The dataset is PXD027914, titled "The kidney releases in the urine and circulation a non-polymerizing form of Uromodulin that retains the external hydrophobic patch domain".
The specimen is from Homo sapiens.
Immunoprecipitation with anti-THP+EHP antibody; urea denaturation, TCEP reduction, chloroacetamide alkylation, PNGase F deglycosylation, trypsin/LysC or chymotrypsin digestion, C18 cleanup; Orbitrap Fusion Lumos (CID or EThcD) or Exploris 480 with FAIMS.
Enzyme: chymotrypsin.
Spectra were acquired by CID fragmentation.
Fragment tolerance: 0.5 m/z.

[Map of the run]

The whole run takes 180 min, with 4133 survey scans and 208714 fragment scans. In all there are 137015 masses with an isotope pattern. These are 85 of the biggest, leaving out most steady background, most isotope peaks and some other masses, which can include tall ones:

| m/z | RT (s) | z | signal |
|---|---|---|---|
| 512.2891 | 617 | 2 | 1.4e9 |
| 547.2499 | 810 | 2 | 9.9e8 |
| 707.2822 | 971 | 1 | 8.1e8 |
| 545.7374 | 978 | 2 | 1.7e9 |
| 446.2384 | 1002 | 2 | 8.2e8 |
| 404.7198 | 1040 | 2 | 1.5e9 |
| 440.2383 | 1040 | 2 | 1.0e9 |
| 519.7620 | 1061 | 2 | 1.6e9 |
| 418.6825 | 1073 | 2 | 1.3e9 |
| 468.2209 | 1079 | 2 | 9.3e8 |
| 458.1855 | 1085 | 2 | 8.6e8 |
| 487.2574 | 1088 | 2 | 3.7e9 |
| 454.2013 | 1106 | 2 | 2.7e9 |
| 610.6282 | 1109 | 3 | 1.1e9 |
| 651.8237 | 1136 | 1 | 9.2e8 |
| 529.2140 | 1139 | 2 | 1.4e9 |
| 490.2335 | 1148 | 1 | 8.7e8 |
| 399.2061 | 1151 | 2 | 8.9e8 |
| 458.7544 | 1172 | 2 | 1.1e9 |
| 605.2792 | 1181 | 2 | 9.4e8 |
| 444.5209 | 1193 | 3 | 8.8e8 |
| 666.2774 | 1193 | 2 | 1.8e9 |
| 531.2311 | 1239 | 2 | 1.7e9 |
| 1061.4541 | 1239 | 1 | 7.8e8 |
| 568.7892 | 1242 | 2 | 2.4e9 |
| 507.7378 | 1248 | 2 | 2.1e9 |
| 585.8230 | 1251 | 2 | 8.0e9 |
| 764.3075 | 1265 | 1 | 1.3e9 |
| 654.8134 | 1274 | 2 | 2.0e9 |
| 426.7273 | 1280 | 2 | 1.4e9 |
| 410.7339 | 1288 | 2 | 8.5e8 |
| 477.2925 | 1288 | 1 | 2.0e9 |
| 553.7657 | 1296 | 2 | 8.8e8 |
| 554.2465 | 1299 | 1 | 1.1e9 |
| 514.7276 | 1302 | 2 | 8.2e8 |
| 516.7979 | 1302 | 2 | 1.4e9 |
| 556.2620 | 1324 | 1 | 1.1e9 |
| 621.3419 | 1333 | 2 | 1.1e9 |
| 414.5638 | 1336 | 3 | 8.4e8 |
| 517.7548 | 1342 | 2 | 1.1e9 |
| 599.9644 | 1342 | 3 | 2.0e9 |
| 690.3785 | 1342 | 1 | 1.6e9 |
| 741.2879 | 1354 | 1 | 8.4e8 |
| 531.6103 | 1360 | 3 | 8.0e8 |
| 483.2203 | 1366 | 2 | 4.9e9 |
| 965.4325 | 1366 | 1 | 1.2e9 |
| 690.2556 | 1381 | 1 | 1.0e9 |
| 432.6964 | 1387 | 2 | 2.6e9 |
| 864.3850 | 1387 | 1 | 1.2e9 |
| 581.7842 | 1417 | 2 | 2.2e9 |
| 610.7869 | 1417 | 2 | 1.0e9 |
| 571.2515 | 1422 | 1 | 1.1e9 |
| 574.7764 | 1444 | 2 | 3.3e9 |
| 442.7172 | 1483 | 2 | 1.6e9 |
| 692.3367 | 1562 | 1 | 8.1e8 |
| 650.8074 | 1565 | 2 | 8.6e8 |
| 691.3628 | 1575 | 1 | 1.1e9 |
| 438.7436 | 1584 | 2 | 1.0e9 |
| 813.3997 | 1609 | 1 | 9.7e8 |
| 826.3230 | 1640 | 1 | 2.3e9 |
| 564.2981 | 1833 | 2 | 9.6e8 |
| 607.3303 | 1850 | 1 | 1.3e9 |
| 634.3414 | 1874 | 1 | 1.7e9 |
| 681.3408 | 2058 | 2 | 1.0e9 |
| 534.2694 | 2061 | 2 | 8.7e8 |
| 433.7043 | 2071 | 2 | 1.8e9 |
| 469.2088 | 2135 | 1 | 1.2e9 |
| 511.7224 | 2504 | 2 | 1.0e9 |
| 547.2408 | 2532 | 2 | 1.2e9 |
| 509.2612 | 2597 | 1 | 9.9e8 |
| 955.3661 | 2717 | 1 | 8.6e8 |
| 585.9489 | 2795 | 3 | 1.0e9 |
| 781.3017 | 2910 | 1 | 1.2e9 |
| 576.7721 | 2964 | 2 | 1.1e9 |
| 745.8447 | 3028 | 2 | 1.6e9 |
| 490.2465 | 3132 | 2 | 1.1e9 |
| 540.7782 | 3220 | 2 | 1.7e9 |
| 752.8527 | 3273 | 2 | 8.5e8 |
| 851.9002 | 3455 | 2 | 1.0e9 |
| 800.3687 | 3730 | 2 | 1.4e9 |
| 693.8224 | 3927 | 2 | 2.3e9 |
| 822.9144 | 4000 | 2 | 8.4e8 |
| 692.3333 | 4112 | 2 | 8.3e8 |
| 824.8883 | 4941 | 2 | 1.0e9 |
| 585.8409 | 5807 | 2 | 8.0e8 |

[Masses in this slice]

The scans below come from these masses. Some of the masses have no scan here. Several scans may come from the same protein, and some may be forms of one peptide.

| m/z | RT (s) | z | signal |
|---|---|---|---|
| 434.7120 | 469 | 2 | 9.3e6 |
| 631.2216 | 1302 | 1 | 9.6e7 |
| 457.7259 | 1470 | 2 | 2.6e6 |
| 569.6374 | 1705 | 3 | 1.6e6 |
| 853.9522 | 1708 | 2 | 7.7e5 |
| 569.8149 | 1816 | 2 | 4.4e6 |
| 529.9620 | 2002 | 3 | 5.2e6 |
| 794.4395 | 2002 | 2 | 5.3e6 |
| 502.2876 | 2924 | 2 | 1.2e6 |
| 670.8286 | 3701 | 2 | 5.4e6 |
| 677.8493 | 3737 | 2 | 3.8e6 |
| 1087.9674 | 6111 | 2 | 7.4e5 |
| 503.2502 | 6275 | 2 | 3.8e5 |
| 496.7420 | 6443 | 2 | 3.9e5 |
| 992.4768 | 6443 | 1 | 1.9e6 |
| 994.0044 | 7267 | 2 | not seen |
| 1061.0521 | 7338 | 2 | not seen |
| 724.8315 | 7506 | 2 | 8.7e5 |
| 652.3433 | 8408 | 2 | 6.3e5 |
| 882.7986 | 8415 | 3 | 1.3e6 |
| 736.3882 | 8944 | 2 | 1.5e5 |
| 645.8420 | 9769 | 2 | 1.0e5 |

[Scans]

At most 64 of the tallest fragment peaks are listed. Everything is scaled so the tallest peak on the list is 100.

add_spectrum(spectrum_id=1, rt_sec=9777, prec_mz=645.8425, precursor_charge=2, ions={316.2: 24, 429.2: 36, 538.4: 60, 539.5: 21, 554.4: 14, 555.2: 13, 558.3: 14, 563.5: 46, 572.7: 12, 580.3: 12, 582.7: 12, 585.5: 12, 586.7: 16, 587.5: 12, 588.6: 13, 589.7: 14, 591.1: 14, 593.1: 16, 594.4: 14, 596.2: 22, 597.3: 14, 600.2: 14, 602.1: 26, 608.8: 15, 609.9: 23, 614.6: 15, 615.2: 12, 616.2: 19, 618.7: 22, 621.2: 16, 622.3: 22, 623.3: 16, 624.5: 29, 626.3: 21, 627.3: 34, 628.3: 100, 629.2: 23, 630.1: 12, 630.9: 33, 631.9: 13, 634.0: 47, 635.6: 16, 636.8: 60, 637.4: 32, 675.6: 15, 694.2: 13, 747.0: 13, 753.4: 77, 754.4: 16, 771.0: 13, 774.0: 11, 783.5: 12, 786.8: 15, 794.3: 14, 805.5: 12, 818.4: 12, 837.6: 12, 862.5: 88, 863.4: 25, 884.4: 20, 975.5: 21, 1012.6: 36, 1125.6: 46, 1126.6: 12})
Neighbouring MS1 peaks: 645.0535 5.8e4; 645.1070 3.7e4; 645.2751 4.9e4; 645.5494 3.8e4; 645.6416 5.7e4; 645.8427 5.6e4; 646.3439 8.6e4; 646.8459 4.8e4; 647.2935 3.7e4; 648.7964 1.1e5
Putative peptide: SVELGPGIMGAIF
Probability correct: 99%
Protein: V-type proton ATPase catalytic subunit A (ATP6V1A, P38606)
Marked peaks:
- y5, 538.4
- y8, 805.5
- y9, 862.5
- y10, 975.5
- b3, 316.2
- b4, 429.2
- b8, 753.4
- b9, 884.4
- b11, 1012.6
- b12, 1125.6
- b7-H2O, 622.3
- precursor-H2O²⁺, 636.8
- y5 isotope, 539.5
- b8 isotope, 754.4
- y9 isotope, 863.4
- b12 isotope, 1126.6

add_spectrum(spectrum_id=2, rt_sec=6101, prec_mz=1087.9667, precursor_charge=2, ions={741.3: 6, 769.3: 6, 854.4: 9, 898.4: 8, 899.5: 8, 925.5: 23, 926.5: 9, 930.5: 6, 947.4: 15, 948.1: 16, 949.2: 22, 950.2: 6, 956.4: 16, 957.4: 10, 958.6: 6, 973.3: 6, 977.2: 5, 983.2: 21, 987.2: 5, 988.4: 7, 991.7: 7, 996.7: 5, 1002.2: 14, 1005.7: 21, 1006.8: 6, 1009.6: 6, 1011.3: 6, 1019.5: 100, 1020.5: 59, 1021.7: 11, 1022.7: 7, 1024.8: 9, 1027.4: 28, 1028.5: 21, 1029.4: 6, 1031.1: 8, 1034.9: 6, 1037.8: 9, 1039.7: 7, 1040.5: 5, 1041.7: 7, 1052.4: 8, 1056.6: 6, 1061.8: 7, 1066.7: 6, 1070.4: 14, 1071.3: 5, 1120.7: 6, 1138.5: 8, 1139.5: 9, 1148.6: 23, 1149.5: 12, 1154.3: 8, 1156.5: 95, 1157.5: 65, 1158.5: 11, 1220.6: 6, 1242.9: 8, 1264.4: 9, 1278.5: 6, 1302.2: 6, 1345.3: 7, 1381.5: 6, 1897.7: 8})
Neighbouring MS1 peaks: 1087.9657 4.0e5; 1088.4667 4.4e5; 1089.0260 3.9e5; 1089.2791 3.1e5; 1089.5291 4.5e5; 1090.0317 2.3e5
Putative peptide: GPEVQEEEEEPQGDEDVLF
Probability correct: 90%
Protein: Mucosal addressin cell adhesion molecule 1 (MADCAM1, Q13477)
Marked peaks:
- y9, 1019.5
- y10, 1148.6
- b7, 769.3
- b8, 898.4
- b9, 1027.4
- b10, 1156.5
- b12, 1381.5
- b9-H2O, 1009.6
- b10-H2O, 1138.5
- b10-NH3, 1139.5
- a7, 741.3
- y9 isotope, 1020.5
- b9 isotope, 1028.5
- y10 isotope, 1149.5
- b10 isotope, 1157.5

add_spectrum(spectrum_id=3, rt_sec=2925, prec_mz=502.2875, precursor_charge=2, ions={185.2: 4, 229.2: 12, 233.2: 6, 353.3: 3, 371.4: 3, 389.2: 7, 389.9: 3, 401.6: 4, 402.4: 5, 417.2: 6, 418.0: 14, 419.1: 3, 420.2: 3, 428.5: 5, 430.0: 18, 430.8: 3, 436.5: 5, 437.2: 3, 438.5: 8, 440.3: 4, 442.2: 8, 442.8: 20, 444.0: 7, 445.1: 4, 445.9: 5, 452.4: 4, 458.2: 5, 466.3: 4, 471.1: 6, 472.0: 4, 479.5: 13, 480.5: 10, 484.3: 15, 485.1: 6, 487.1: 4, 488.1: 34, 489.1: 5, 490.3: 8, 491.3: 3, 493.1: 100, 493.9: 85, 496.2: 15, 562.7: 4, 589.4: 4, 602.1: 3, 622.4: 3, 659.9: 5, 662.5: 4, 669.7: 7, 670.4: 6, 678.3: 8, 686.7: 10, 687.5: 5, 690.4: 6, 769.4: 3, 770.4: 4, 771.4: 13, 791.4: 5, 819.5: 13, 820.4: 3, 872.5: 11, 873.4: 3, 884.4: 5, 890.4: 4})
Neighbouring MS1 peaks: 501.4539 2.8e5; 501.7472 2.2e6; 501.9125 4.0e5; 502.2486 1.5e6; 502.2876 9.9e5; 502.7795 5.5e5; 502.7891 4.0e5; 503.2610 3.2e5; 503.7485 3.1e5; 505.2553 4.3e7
Putative peptide: LAETDKITL
Probability correct: 99%
Protein: V-type proton ATPase catalytic subunit A (ATP6V1A, P38606)
Marked peaks:
- y2, 233.2
- y5, 589.4
- y6, 690.4
- y7, 819.5
- y8, 890.4
- b2, 185.2
- b7, 771.4
- b8, 872.5
- precursor-H2O²⁺, 493.1
- y7 isotope, 820.4

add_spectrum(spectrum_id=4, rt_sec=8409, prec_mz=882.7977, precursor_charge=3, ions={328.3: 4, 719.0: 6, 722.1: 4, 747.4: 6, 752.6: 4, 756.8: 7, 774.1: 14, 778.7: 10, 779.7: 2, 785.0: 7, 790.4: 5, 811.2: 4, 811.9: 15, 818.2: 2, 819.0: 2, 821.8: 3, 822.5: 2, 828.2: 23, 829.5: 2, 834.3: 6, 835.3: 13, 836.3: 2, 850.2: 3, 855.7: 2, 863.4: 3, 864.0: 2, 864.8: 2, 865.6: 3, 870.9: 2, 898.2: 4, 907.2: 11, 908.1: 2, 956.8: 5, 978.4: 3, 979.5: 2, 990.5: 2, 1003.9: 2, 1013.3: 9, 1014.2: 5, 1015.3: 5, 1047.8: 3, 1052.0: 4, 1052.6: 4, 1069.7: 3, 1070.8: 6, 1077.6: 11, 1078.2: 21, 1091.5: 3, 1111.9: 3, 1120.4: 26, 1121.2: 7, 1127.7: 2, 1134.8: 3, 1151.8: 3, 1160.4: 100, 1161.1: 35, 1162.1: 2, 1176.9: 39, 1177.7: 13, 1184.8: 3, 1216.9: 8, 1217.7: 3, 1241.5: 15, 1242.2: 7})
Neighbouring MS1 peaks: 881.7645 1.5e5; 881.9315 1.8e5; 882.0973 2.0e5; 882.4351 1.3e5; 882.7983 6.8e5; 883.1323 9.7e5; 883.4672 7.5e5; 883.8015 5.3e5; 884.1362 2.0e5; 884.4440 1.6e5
Putative peptide: DVIPTDIHQRAPVILGSPDDVLEF
Probability correct: 99%
Protein: Fructose-1,6-bisphosphatase 1 (FBP1, P09467)
Marked peaks:
- y7, 834.3
- y9, 978.4
- y10, 1091.5
- y21²⁺, 1160.4
- y21³⁺, 774.1
- y22²⁺, 1216.9
- y22³⁺, 811.9
- b3, 328.3
- b13²⁺, 722.1
- b14²⁺, 778.7
- b15²⁺, 835.3
- b17²⁺, 907.2
- b19²⁺, 1013.3
- b21²⁺, 1120.4
- b22²⁺, 1176.9
- b23²⁺, 1241.5
- b23³⁺, 828.2
- y9 isotope, 979.5

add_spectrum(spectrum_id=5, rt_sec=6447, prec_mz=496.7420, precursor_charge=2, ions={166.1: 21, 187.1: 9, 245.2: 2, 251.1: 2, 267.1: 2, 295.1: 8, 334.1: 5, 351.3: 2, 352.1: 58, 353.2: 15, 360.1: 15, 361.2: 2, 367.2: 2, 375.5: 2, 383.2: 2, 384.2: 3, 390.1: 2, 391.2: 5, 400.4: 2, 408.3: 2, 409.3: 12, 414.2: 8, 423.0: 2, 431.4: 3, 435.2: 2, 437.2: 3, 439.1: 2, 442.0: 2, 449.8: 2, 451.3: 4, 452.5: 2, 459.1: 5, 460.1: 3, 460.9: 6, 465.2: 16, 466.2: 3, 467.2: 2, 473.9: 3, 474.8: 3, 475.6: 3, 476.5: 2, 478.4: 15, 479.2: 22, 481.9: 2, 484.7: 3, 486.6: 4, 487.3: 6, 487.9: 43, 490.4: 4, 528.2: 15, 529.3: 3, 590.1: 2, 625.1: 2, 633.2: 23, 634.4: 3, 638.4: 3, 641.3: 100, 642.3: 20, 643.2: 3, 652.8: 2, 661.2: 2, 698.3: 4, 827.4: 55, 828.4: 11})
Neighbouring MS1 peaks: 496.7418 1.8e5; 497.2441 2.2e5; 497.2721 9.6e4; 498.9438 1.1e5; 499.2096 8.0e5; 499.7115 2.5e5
Putative peptide: MLDPAIGEF
Probability correct: 98%
Protein: Fructose-1,6-bisphosphatase 1 (FBP1, P09467) (or a close relative)
Marked peaks:
- y1, 166.1
- y2, 295.1
- y3, 352.1
- y4, 465.2
- y6, 633.2
- b3, 360.1
- b5, 528.2
- b6, 641.3
- b7, 698.3
- b8, 827.4
- y3-H2O, 334.1
- b4-H2O, 439.1
- precursor-H2O²⁺, 487.9
- y3 isotope, 353.2
- b3 isotope, 361.2
- y4 isotope, 466.2
- b5 isotope, 529.3
- y6 isotope, 634.4
- b6 isotope, 642.3
- b8 isotope, 828.4

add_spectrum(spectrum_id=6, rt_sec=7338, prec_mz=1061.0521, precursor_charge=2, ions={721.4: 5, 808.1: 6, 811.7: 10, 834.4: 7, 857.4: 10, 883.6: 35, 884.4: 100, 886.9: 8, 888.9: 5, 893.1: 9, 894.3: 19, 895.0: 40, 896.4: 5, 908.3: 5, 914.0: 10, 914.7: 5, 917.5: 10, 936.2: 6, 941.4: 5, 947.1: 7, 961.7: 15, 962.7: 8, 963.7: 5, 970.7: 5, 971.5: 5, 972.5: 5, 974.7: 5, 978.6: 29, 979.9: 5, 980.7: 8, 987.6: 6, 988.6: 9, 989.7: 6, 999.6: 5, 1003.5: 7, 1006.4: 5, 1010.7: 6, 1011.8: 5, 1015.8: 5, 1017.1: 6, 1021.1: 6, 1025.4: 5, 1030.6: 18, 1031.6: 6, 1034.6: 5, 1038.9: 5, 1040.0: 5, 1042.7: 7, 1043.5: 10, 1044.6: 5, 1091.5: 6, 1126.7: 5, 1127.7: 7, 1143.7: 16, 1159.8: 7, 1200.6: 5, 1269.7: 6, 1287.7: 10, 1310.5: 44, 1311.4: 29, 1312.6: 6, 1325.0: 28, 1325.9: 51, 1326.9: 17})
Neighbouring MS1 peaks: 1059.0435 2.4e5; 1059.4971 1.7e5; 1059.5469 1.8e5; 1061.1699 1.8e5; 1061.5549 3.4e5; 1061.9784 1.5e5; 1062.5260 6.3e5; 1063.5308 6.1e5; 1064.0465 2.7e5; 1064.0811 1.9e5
Relative to scan 4, this peptide measures about 525.28 Da lighter. Recurring here: that scan's y7 and y10. Moved by the same mass, divided by the ion's charge: that scan's b22²⁺ to 914.0 (b17²⁺ here).
Putative peptide: DIHQRAPVILGSPDDVLEF
Probability correct: 99%
Protein: Fructose-1,6-bisphosphatase 1 (FBP1, P09467)
Marked peaks:
- y7, 834.4
- y10, 1091.5
- b6, 721.4
- b8, 917.5
- b9, 1030.6
- b10, 1143.7
- b11, 1200.6
- b12, 1287.7
- b17²⁺, 914.0
- b10-NH3, 1126.7
- b12-H2O, 1269.7
- b18²⁺ or y9, 978.6
- b9 isotope, 1031.6

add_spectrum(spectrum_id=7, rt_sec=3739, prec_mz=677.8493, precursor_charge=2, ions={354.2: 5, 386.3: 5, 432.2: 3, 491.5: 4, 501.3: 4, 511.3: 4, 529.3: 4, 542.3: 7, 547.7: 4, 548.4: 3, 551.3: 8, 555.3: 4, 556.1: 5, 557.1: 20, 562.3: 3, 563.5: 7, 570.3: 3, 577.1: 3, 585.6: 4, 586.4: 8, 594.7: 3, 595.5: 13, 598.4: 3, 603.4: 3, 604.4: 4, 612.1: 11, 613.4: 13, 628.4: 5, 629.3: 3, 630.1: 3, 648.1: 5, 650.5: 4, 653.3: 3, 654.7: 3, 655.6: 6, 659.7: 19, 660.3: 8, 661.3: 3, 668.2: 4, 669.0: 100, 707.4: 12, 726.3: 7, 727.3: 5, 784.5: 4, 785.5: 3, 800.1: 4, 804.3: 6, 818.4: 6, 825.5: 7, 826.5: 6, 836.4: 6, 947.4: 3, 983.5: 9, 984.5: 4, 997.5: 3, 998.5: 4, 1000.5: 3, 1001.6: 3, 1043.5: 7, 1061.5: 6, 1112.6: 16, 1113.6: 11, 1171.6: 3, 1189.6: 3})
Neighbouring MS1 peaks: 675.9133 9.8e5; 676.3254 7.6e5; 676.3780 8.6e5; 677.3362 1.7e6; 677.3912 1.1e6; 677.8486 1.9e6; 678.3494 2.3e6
Putative peptide: ELEFEGVKEKF
Probability correct: 99%
Protein: V-type proton ATPase catalytic subunit A (ATP6V1A, P38606)
Marked peaks:
- y4, 551.3
- y5, 650.5
- y6, 707.4
- y7, 836.4
- y8, 983.5
- y9, 1112.6
- y9²⁺, 557.1
- y10²⁺, 613.4
- b7, 804.3
- b9, 1061.5
- b10, 1189.6
- b10²⁺, 595.5
- y7-H2O, 818.4
- b4-H2O, 501.3
- b9-H2O, 1043.5
- b10-H2O, 1171.6
- precursor-H2O²⁺, 669.0
- y8 isotope, 984.5
- y9 isotope, 1113.6

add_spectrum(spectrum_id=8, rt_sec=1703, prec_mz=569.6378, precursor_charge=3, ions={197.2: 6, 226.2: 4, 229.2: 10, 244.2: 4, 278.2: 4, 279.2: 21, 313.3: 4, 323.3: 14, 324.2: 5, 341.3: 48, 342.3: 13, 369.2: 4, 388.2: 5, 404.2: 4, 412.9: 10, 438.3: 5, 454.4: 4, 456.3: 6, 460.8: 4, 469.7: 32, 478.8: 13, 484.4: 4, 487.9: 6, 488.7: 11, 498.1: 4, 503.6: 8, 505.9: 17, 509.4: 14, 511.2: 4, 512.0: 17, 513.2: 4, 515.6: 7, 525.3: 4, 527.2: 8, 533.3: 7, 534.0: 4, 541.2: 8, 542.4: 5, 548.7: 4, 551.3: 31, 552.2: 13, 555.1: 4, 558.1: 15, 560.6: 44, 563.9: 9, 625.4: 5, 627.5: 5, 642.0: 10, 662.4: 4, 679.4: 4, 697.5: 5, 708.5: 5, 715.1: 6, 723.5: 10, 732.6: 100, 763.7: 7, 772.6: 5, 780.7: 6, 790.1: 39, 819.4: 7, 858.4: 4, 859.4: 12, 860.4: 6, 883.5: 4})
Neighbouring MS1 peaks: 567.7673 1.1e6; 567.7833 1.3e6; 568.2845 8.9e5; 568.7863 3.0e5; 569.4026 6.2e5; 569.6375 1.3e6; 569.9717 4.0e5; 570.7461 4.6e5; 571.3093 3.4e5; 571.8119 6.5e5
Putative peptide: KDPLKDGEAKIKSDY
Probability correct: 99%
Protein: V-type proton ATPase catalytic subunit A (ATP6V1A, P38606)
Marked peaks:
- y4, 512.0
- y5, 625.4
- y7²⁺, 412.9
- y9²⁺, 505.9
- y11²⁺, 627.5
- y13²⁺, 732.6
- y13³⁺, 488.7
- y14²⁺, 790.1
- y14³⁺, 527.2
- b2, 244.2
- b3, 341.3
- b4, 454.4
- b8, 883.5
- b12²⁺, 662.4
- b14³⁺, 509.4
- y2-H2O, 279.2
- y13-H2O²⁺, 723.5
- b3-H2O, 323.3
- b6-H2O, 679.4

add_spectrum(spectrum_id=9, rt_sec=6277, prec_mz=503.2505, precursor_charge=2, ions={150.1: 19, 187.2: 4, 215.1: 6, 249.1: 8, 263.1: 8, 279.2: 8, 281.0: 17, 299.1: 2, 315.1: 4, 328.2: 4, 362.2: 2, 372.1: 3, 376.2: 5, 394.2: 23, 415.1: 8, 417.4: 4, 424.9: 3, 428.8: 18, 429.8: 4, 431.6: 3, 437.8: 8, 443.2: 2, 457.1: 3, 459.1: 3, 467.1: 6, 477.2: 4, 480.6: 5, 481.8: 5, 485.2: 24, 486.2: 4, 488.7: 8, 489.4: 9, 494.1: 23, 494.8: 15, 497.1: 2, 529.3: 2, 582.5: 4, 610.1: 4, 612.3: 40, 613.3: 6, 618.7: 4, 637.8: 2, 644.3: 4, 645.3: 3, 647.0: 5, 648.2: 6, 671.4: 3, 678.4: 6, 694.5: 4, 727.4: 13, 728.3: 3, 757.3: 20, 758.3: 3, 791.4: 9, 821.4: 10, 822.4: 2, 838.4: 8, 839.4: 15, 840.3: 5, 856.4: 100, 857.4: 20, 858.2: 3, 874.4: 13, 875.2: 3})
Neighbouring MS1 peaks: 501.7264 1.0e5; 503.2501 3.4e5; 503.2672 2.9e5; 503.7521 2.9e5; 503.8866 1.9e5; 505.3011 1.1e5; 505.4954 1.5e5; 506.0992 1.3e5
Putative peptide: DVLSNDLVM
Probability correct: 99%
Protein: Fructose-1,6-bisphosphatase 1 (FBP1, P09467)
Marked peaks:
- y1, 150.1
- y2, 249.1
- y3, 362.2
- y4, 477.2
- y6, 678.4
- y7, 791.4
- b2, 215.1
- b3, 328.2
- b4, 415.1
- b5, 529.3
- b6, 644.3
- b7, 757.3
- b8, 856.4
- y4-H2O, 459.1
- b8-H2O, 838.4
- b8-NH3, 839.4
- a2, 187.2
- precursor-H2O²⁺, 494.1
- b7 isotope, 758.3
- b8-NH3 isotope, 840.3
- b8 isotope, 857.4

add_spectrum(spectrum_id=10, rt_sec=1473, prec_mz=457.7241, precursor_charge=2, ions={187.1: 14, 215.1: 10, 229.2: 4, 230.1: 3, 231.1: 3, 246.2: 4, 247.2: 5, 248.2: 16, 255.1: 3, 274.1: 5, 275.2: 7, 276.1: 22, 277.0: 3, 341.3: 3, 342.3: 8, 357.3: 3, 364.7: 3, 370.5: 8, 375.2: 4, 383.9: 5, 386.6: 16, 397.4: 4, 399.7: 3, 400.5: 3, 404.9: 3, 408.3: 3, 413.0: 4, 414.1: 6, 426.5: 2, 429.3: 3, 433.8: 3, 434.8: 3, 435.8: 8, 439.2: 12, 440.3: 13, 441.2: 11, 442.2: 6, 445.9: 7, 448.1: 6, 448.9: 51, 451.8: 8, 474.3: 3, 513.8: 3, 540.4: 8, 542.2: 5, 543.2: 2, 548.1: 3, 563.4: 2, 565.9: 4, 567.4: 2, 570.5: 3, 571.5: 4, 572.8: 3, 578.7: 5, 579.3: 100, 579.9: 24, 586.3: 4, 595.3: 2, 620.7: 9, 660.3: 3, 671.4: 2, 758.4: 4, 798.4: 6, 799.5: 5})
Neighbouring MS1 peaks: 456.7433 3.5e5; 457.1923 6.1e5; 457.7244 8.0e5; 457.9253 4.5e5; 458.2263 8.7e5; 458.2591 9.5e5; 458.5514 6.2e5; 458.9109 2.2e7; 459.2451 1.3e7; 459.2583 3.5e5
Putative peptide: VGSMVADVH
Probability correct: 98%
Protein: Fructose-1,6-bisphosphatase 1 (FBP1, P09467) (or a close relative)
Marked peaks:
- y2, 255.1
- y3, 370.5
- y5, 540.4
- y6, 671.4
- y7, 758.4
- b4, 375.2
- b5, 474.3
- b7, 660.3
- precursor-H2O²⁺, 448.9

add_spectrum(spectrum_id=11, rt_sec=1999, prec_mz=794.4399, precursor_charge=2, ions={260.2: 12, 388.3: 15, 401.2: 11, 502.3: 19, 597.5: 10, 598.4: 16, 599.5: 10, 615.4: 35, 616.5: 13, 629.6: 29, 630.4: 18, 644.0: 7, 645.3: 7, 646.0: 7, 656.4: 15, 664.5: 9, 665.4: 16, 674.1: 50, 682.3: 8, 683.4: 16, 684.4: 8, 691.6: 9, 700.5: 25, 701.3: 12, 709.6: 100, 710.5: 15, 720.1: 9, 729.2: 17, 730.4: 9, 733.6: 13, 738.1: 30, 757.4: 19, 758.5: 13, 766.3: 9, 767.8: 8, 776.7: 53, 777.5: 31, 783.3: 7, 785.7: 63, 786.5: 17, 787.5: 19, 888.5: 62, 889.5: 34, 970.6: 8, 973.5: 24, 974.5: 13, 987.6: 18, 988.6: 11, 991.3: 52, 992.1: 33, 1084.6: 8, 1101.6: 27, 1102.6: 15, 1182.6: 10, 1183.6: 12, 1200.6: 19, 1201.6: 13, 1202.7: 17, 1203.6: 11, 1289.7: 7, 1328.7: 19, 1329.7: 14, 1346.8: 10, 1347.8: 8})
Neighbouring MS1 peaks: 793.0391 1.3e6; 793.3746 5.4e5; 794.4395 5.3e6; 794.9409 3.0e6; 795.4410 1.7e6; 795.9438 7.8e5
Putative peptide: GIAGSTNVTGDQVKKL
Probability correct: 99%
Protein: Fructose-1,6-bisphosphatase 1 (FBP1, P09467)
Marked peaks:
- y2, 260.2
- y3, 388.3
- y5, 615.4
- y7, 787.5
- y8, 888.5
- y9, 987.6
- y10, 1101.6
- y11, 1202.7
- y12, 1289.7
- y13, 1346.8
- y13²⁺, 674.1
- y14²⁺, 709.6
- b11, 973.5
- b13, 1200.6
- b14, 1328.7
- y5-H2O, 597.5
- y5-NH3, 598.4
- y9-NH3, 970.6
- b8-H2O, 682.3
- b8-NH3, 683.4
- b9-H2O, 783.3
- b13-H2O, 1182.6
- b13-NH3, 1183.6
- b8 or y14-H2O²⁺, 700.5
- precursor-H2O²⁺, 785.7
- y5 isotope, 616.5
- b8-NH3 isotope, 684.4
- y8 isotope, 889.5
- b11 isotope, 974.5
- y9 isotope, 988.6
- y10 isotope, 1102.6
- b13 isotope, 1201.6
- y11 isotope, 1203.6
- y13 isotope, 1347.8

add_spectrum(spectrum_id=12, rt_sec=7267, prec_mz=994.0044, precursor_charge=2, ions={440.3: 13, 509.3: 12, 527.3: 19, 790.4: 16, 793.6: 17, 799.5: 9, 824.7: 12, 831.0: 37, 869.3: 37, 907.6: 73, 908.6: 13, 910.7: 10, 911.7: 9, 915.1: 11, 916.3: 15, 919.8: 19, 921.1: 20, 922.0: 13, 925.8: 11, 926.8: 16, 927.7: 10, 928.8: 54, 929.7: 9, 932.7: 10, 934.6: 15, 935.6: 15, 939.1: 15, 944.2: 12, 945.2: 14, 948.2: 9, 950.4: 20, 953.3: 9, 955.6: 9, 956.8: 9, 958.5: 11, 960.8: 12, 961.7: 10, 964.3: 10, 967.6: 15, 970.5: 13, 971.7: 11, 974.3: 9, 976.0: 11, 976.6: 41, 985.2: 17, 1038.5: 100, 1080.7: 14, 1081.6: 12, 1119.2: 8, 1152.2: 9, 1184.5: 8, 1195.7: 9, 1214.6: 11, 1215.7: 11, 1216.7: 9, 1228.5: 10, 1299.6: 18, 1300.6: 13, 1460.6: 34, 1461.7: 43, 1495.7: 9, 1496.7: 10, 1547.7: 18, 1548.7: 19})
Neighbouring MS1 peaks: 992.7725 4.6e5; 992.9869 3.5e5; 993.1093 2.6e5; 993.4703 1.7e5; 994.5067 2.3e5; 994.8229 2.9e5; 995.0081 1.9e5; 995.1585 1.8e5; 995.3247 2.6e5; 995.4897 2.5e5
Putative peptide: IVGAVSPPGGDFSDPVTSATL
Probability correct: 90%
Protein: V-type proton ATPase catalytic subunit A (ATP6V1A, P38606)
Marked peaks:
- y15, 1460.6
- y16, 1547.7
- b5, 440.3
- b6, 527.3
- b11, 950.4
- b13, 1184.5
- b14, 1299.6
- b16, 1495.7
- b6-H2O, 509.3
- precursor-H2O²⁺, 985.2
- b14 isotope, 1300.6
- b16 isotope, 1496.7
- y16 isotope, 1548.7

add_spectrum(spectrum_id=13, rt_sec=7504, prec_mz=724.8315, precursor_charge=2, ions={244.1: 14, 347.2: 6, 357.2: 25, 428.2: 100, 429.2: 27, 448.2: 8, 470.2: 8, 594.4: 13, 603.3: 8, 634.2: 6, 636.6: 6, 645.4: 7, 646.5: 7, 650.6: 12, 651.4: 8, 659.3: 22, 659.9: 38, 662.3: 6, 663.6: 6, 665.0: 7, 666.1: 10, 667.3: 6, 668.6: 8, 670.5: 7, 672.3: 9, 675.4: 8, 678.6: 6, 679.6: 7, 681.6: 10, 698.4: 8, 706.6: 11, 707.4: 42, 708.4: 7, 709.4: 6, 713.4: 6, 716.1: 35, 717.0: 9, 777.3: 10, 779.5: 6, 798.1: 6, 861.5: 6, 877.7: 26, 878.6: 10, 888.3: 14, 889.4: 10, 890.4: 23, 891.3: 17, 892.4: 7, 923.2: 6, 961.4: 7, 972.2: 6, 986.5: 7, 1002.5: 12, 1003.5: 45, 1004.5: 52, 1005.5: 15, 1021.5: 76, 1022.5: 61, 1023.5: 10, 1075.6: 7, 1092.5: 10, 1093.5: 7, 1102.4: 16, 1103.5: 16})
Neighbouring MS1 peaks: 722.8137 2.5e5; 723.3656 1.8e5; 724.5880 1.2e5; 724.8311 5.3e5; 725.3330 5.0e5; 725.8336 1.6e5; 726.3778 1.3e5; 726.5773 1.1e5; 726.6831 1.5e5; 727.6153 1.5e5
Putative peptide: [+42.0106]-ADQAPFDTDVNTL
Probability correct: 99%
Protein: Fructose-1,6-bisphosphatase 1 (FBP1, P09467)
Marked peaks:
- y3, 347.2
- y6, 662.3
- y7, 777.3
- y9, 1021.5
- y10, 1092.5
- b3, 357.2
- b4, 428.2
- b6, 672.3
- b8, 888.3
- b9, 1003.5
- b10, 1102.4
- y9-NH3, 1004.5
- y10-NH3, 1075.6
- b9-NH3, 986.5
- precursor-H2O²⁺, 716.1
- b4 isotope, 429.2
- b8 isotope, 889.4
- y9-NH3 isotope, 1005.5
- y9 isotope, 1022.5
- y10 isotope, 1093.5

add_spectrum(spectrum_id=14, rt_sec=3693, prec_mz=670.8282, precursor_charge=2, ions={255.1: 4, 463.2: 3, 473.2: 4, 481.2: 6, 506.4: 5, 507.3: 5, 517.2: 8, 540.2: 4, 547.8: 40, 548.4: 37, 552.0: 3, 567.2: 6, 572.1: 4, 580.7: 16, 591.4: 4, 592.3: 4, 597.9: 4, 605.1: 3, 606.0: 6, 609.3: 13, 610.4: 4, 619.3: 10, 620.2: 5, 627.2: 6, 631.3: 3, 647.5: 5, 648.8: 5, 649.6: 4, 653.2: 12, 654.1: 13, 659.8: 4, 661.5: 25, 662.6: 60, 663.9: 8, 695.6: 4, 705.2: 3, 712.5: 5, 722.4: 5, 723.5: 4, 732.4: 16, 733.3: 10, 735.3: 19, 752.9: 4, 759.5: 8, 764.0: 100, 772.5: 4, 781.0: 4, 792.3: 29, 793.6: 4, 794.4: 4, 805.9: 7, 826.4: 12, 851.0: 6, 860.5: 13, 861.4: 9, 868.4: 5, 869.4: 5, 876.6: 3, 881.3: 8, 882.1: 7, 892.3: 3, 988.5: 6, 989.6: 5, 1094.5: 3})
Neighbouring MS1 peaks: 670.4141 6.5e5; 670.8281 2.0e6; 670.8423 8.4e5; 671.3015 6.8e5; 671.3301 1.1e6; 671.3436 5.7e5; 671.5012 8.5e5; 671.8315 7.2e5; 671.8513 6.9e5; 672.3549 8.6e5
Putative peptide: IKDDFLQQNGY
Probability correct: 99%
Protein: V-type proton ATPase catalytic subunit A (ATP6V1A, P38606)
Marked peaks:
- y4, 481.2
- y5, 609.3
- y6, 722.4
- y7, 869.4
- b5, 619.3
- b6, 732.4
- b7, 860.5
- b8, 988.5
- y4-H2O, 463.2
- y5-NH3, 592.3
- y5 isotope, 610.4
- b5 isotope, 620.2

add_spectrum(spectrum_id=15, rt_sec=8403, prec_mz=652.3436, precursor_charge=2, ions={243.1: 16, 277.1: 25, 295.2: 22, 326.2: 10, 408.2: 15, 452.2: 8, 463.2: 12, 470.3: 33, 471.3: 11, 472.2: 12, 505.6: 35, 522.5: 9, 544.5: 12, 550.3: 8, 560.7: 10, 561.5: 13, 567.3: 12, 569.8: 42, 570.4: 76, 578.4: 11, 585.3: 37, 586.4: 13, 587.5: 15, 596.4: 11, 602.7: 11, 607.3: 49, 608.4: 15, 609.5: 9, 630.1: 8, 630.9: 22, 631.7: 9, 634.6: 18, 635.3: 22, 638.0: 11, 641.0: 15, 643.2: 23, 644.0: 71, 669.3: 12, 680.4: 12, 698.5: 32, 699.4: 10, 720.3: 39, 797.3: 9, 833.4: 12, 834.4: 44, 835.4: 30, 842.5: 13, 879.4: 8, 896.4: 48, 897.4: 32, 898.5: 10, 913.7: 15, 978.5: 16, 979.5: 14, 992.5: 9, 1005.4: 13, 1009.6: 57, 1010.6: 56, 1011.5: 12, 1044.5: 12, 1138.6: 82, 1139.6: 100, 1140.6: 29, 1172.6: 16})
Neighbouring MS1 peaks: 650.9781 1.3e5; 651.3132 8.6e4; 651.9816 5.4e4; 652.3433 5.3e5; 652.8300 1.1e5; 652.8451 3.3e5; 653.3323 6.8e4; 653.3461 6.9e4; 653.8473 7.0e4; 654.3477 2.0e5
Against scan 6, this peptide measures about 817.42 Da lighter. The peaks in common include scan 6's y7. Moved by the same mass: that scan's b10 to 326.2 (b3 here), b12 to 470.3 (b5 here).
Putative peptide: VILGSPDDVLEF
Probability correct: 99%
Protein: Fructose-1,6-bisphosphatase 1 (FBP1, P09467)
Marked peaks:
- y2, 295.2
- y3, 408.2
- y7, 834.4
- y9, 978.5
- b3, 326.2
- b5, 470.3
- b6, 567.3
- b8, 797.3
- b9, 896.4
- b10, 1009.6
- b11, 1138.6
- y2-H2O, 277.1
- b5-H2O, 452.2
- precursor-H2O²⁺, 643.2
- b5 isotope, 471.3
- y7 isotope, 835.4
- b9 isotope, 897.4

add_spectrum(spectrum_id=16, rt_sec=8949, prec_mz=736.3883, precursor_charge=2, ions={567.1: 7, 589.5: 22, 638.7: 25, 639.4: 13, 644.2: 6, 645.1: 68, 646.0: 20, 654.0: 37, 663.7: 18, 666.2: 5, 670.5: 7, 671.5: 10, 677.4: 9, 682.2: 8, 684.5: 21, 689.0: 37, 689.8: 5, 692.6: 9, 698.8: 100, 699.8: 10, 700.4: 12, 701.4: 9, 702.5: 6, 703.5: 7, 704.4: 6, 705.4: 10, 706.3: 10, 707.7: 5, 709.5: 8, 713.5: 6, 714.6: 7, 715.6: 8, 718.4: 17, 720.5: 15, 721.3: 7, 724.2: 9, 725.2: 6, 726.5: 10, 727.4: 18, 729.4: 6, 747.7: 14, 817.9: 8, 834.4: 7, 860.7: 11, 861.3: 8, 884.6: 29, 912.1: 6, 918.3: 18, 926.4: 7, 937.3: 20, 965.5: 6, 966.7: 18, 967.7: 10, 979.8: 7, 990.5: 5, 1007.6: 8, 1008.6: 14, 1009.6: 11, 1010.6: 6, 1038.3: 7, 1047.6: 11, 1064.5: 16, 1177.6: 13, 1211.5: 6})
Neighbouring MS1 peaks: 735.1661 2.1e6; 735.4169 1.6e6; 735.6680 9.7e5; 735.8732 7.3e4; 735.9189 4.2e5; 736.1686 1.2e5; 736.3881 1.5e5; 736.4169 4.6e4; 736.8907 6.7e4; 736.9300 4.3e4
Relative to scan 15, this peptide measures about 168.09 Da heavier. Shared peaks include scan 15's y7. Moved by the same mass: that scan's b8 to 965.5 (b10 here), b9 to 1064.5 (b11 here), b10 to 1177.6 (b12 here).
Putative peptide: APVILGSPDDVLEF
Probability correct: 65%
Protein: Fructose-1,6-bisphosphatase 1 (FBP1, P09467), if the peptide is right
Marked peaks:
- y7, 834.4
- b10, 965.5
- b11, 1064.5
- b12, 1177.6
- precursor-H2O²⁺, 727.4

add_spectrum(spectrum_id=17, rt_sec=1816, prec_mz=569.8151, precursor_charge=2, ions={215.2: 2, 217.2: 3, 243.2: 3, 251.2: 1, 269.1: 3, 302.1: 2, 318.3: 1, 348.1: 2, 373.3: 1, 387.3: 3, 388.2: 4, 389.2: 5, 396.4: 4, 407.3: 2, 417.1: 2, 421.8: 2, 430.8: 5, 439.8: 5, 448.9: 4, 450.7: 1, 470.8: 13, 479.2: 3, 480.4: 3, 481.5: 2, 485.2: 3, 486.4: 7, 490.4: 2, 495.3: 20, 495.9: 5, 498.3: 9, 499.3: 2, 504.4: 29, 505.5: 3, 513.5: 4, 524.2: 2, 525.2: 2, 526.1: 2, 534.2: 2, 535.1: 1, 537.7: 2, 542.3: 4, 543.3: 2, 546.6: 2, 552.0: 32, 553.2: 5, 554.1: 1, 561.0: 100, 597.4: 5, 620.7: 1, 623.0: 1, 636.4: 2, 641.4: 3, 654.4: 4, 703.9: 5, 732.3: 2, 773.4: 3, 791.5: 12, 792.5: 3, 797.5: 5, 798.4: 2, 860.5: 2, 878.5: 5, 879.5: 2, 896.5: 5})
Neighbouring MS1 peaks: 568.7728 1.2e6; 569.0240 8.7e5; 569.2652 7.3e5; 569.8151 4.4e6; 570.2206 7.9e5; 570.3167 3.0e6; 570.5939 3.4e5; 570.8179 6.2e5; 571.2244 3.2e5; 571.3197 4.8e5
Putative peptide: ELVRVGHSEL
Probability correct: 99%
Protein: V-type proton ATPase catalytic subunit A (ATP6V1A, P38606)
Marked peaks:
- y3, 348.1
- y4, 485.2
- y5, 542.3
- y6, 641.4
- y7, 797.5
- y8, 896.5
- y8²⁺, 448.9
- b4, 498.3
- b5, 597.4
- b6, 654.4
- b7, 791.5
- b9²⁺, 504.4
- b7-H2O, 773.4
- b9-H2O²⁺, 495.3
- precursor-H2O²⁺, 561.0
- b4 isotope, 499.3
- y5 isotope, 543.3
- b7 isotope, 792.5
- y7 isotope, 798.4

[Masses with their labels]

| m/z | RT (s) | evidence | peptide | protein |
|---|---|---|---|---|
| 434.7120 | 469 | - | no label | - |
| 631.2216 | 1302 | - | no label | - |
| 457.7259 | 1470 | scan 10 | VGSMVADVH | FBP1 (or a close relative) |
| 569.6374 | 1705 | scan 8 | KDPLKDGEAKIKSDY | ATP6V1A |
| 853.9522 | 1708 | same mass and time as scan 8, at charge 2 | KDPLKDGEAKIKSDY | ATP6V1A |
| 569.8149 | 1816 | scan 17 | ELVRVGHSEL | ATP6V1A |
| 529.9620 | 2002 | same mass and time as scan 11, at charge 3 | GIAGSTNVTGDQVKKL | FBP1 |
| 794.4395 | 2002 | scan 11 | GIAGSTNVTGDQVKKL | FBP1 |
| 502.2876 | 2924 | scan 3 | LAETDKITL | ATP6V1A |
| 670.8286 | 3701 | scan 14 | IKDDFLQQNGY | ATP6V1A |
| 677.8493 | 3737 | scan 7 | ELEFEGVKEKF | ATP6V1A |
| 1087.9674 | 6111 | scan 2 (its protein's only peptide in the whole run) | GPEVQEEEEEPQGDEDVLF | MADCAM1 (rests on one peptide) |
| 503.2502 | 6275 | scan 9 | DVLSNDLVM | FBP1 |
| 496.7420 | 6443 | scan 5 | MLDPAIGEF | FBP1 (or a close relative) |
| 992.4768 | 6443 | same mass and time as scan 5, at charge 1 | MLDPAIGEF | FBP1 (or a close relative) |
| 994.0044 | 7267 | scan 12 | IVGAVSPPGGDFSDPVTSATL | ATP6V1A |
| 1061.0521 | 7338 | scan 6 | DIHQRAPVILGSPDDVLEF | FBP1 |
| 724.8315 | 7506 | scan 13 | [+42.0106]-ADQAPFDTDVNTL | FBP1 |
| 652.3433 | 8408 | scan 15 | VILGSPDDVLEF | FBP1 |
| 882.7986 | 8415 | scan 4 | DVIPTDIHQRAPVILGSPDDVLEF | FBP1 |
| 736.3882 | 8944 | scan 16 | APVILGSPDDVLEF (uncertain) | FBP1, if the peptide is right |
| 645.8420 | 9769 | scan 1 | SVELGPGIMGAIF | ATP6V1A |

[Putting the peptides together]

- Scans 1, 3, 7, 8, 12, 14 and 17: 7 peptides of V-type proton ATPase catalytic subunit A (ATP6V1A, P38606). These scans cover residues 41-50, 87-99, 193-203, 406-426, 501-509, 515-525 and 587-601 of its 617 residues.
- Scans 4, 5, 6, 9, 10, 11, 13 and 15: 8 peptides of Fructose-1,6-bisphosphatase 1 (FBP1, P09467). These scans cover residues 2-14, 59-83, 186-194, 246-254 and 305-328 of its 338 residues. 2 of the peptides could also come from a close relative. Scan 16 may belong here too.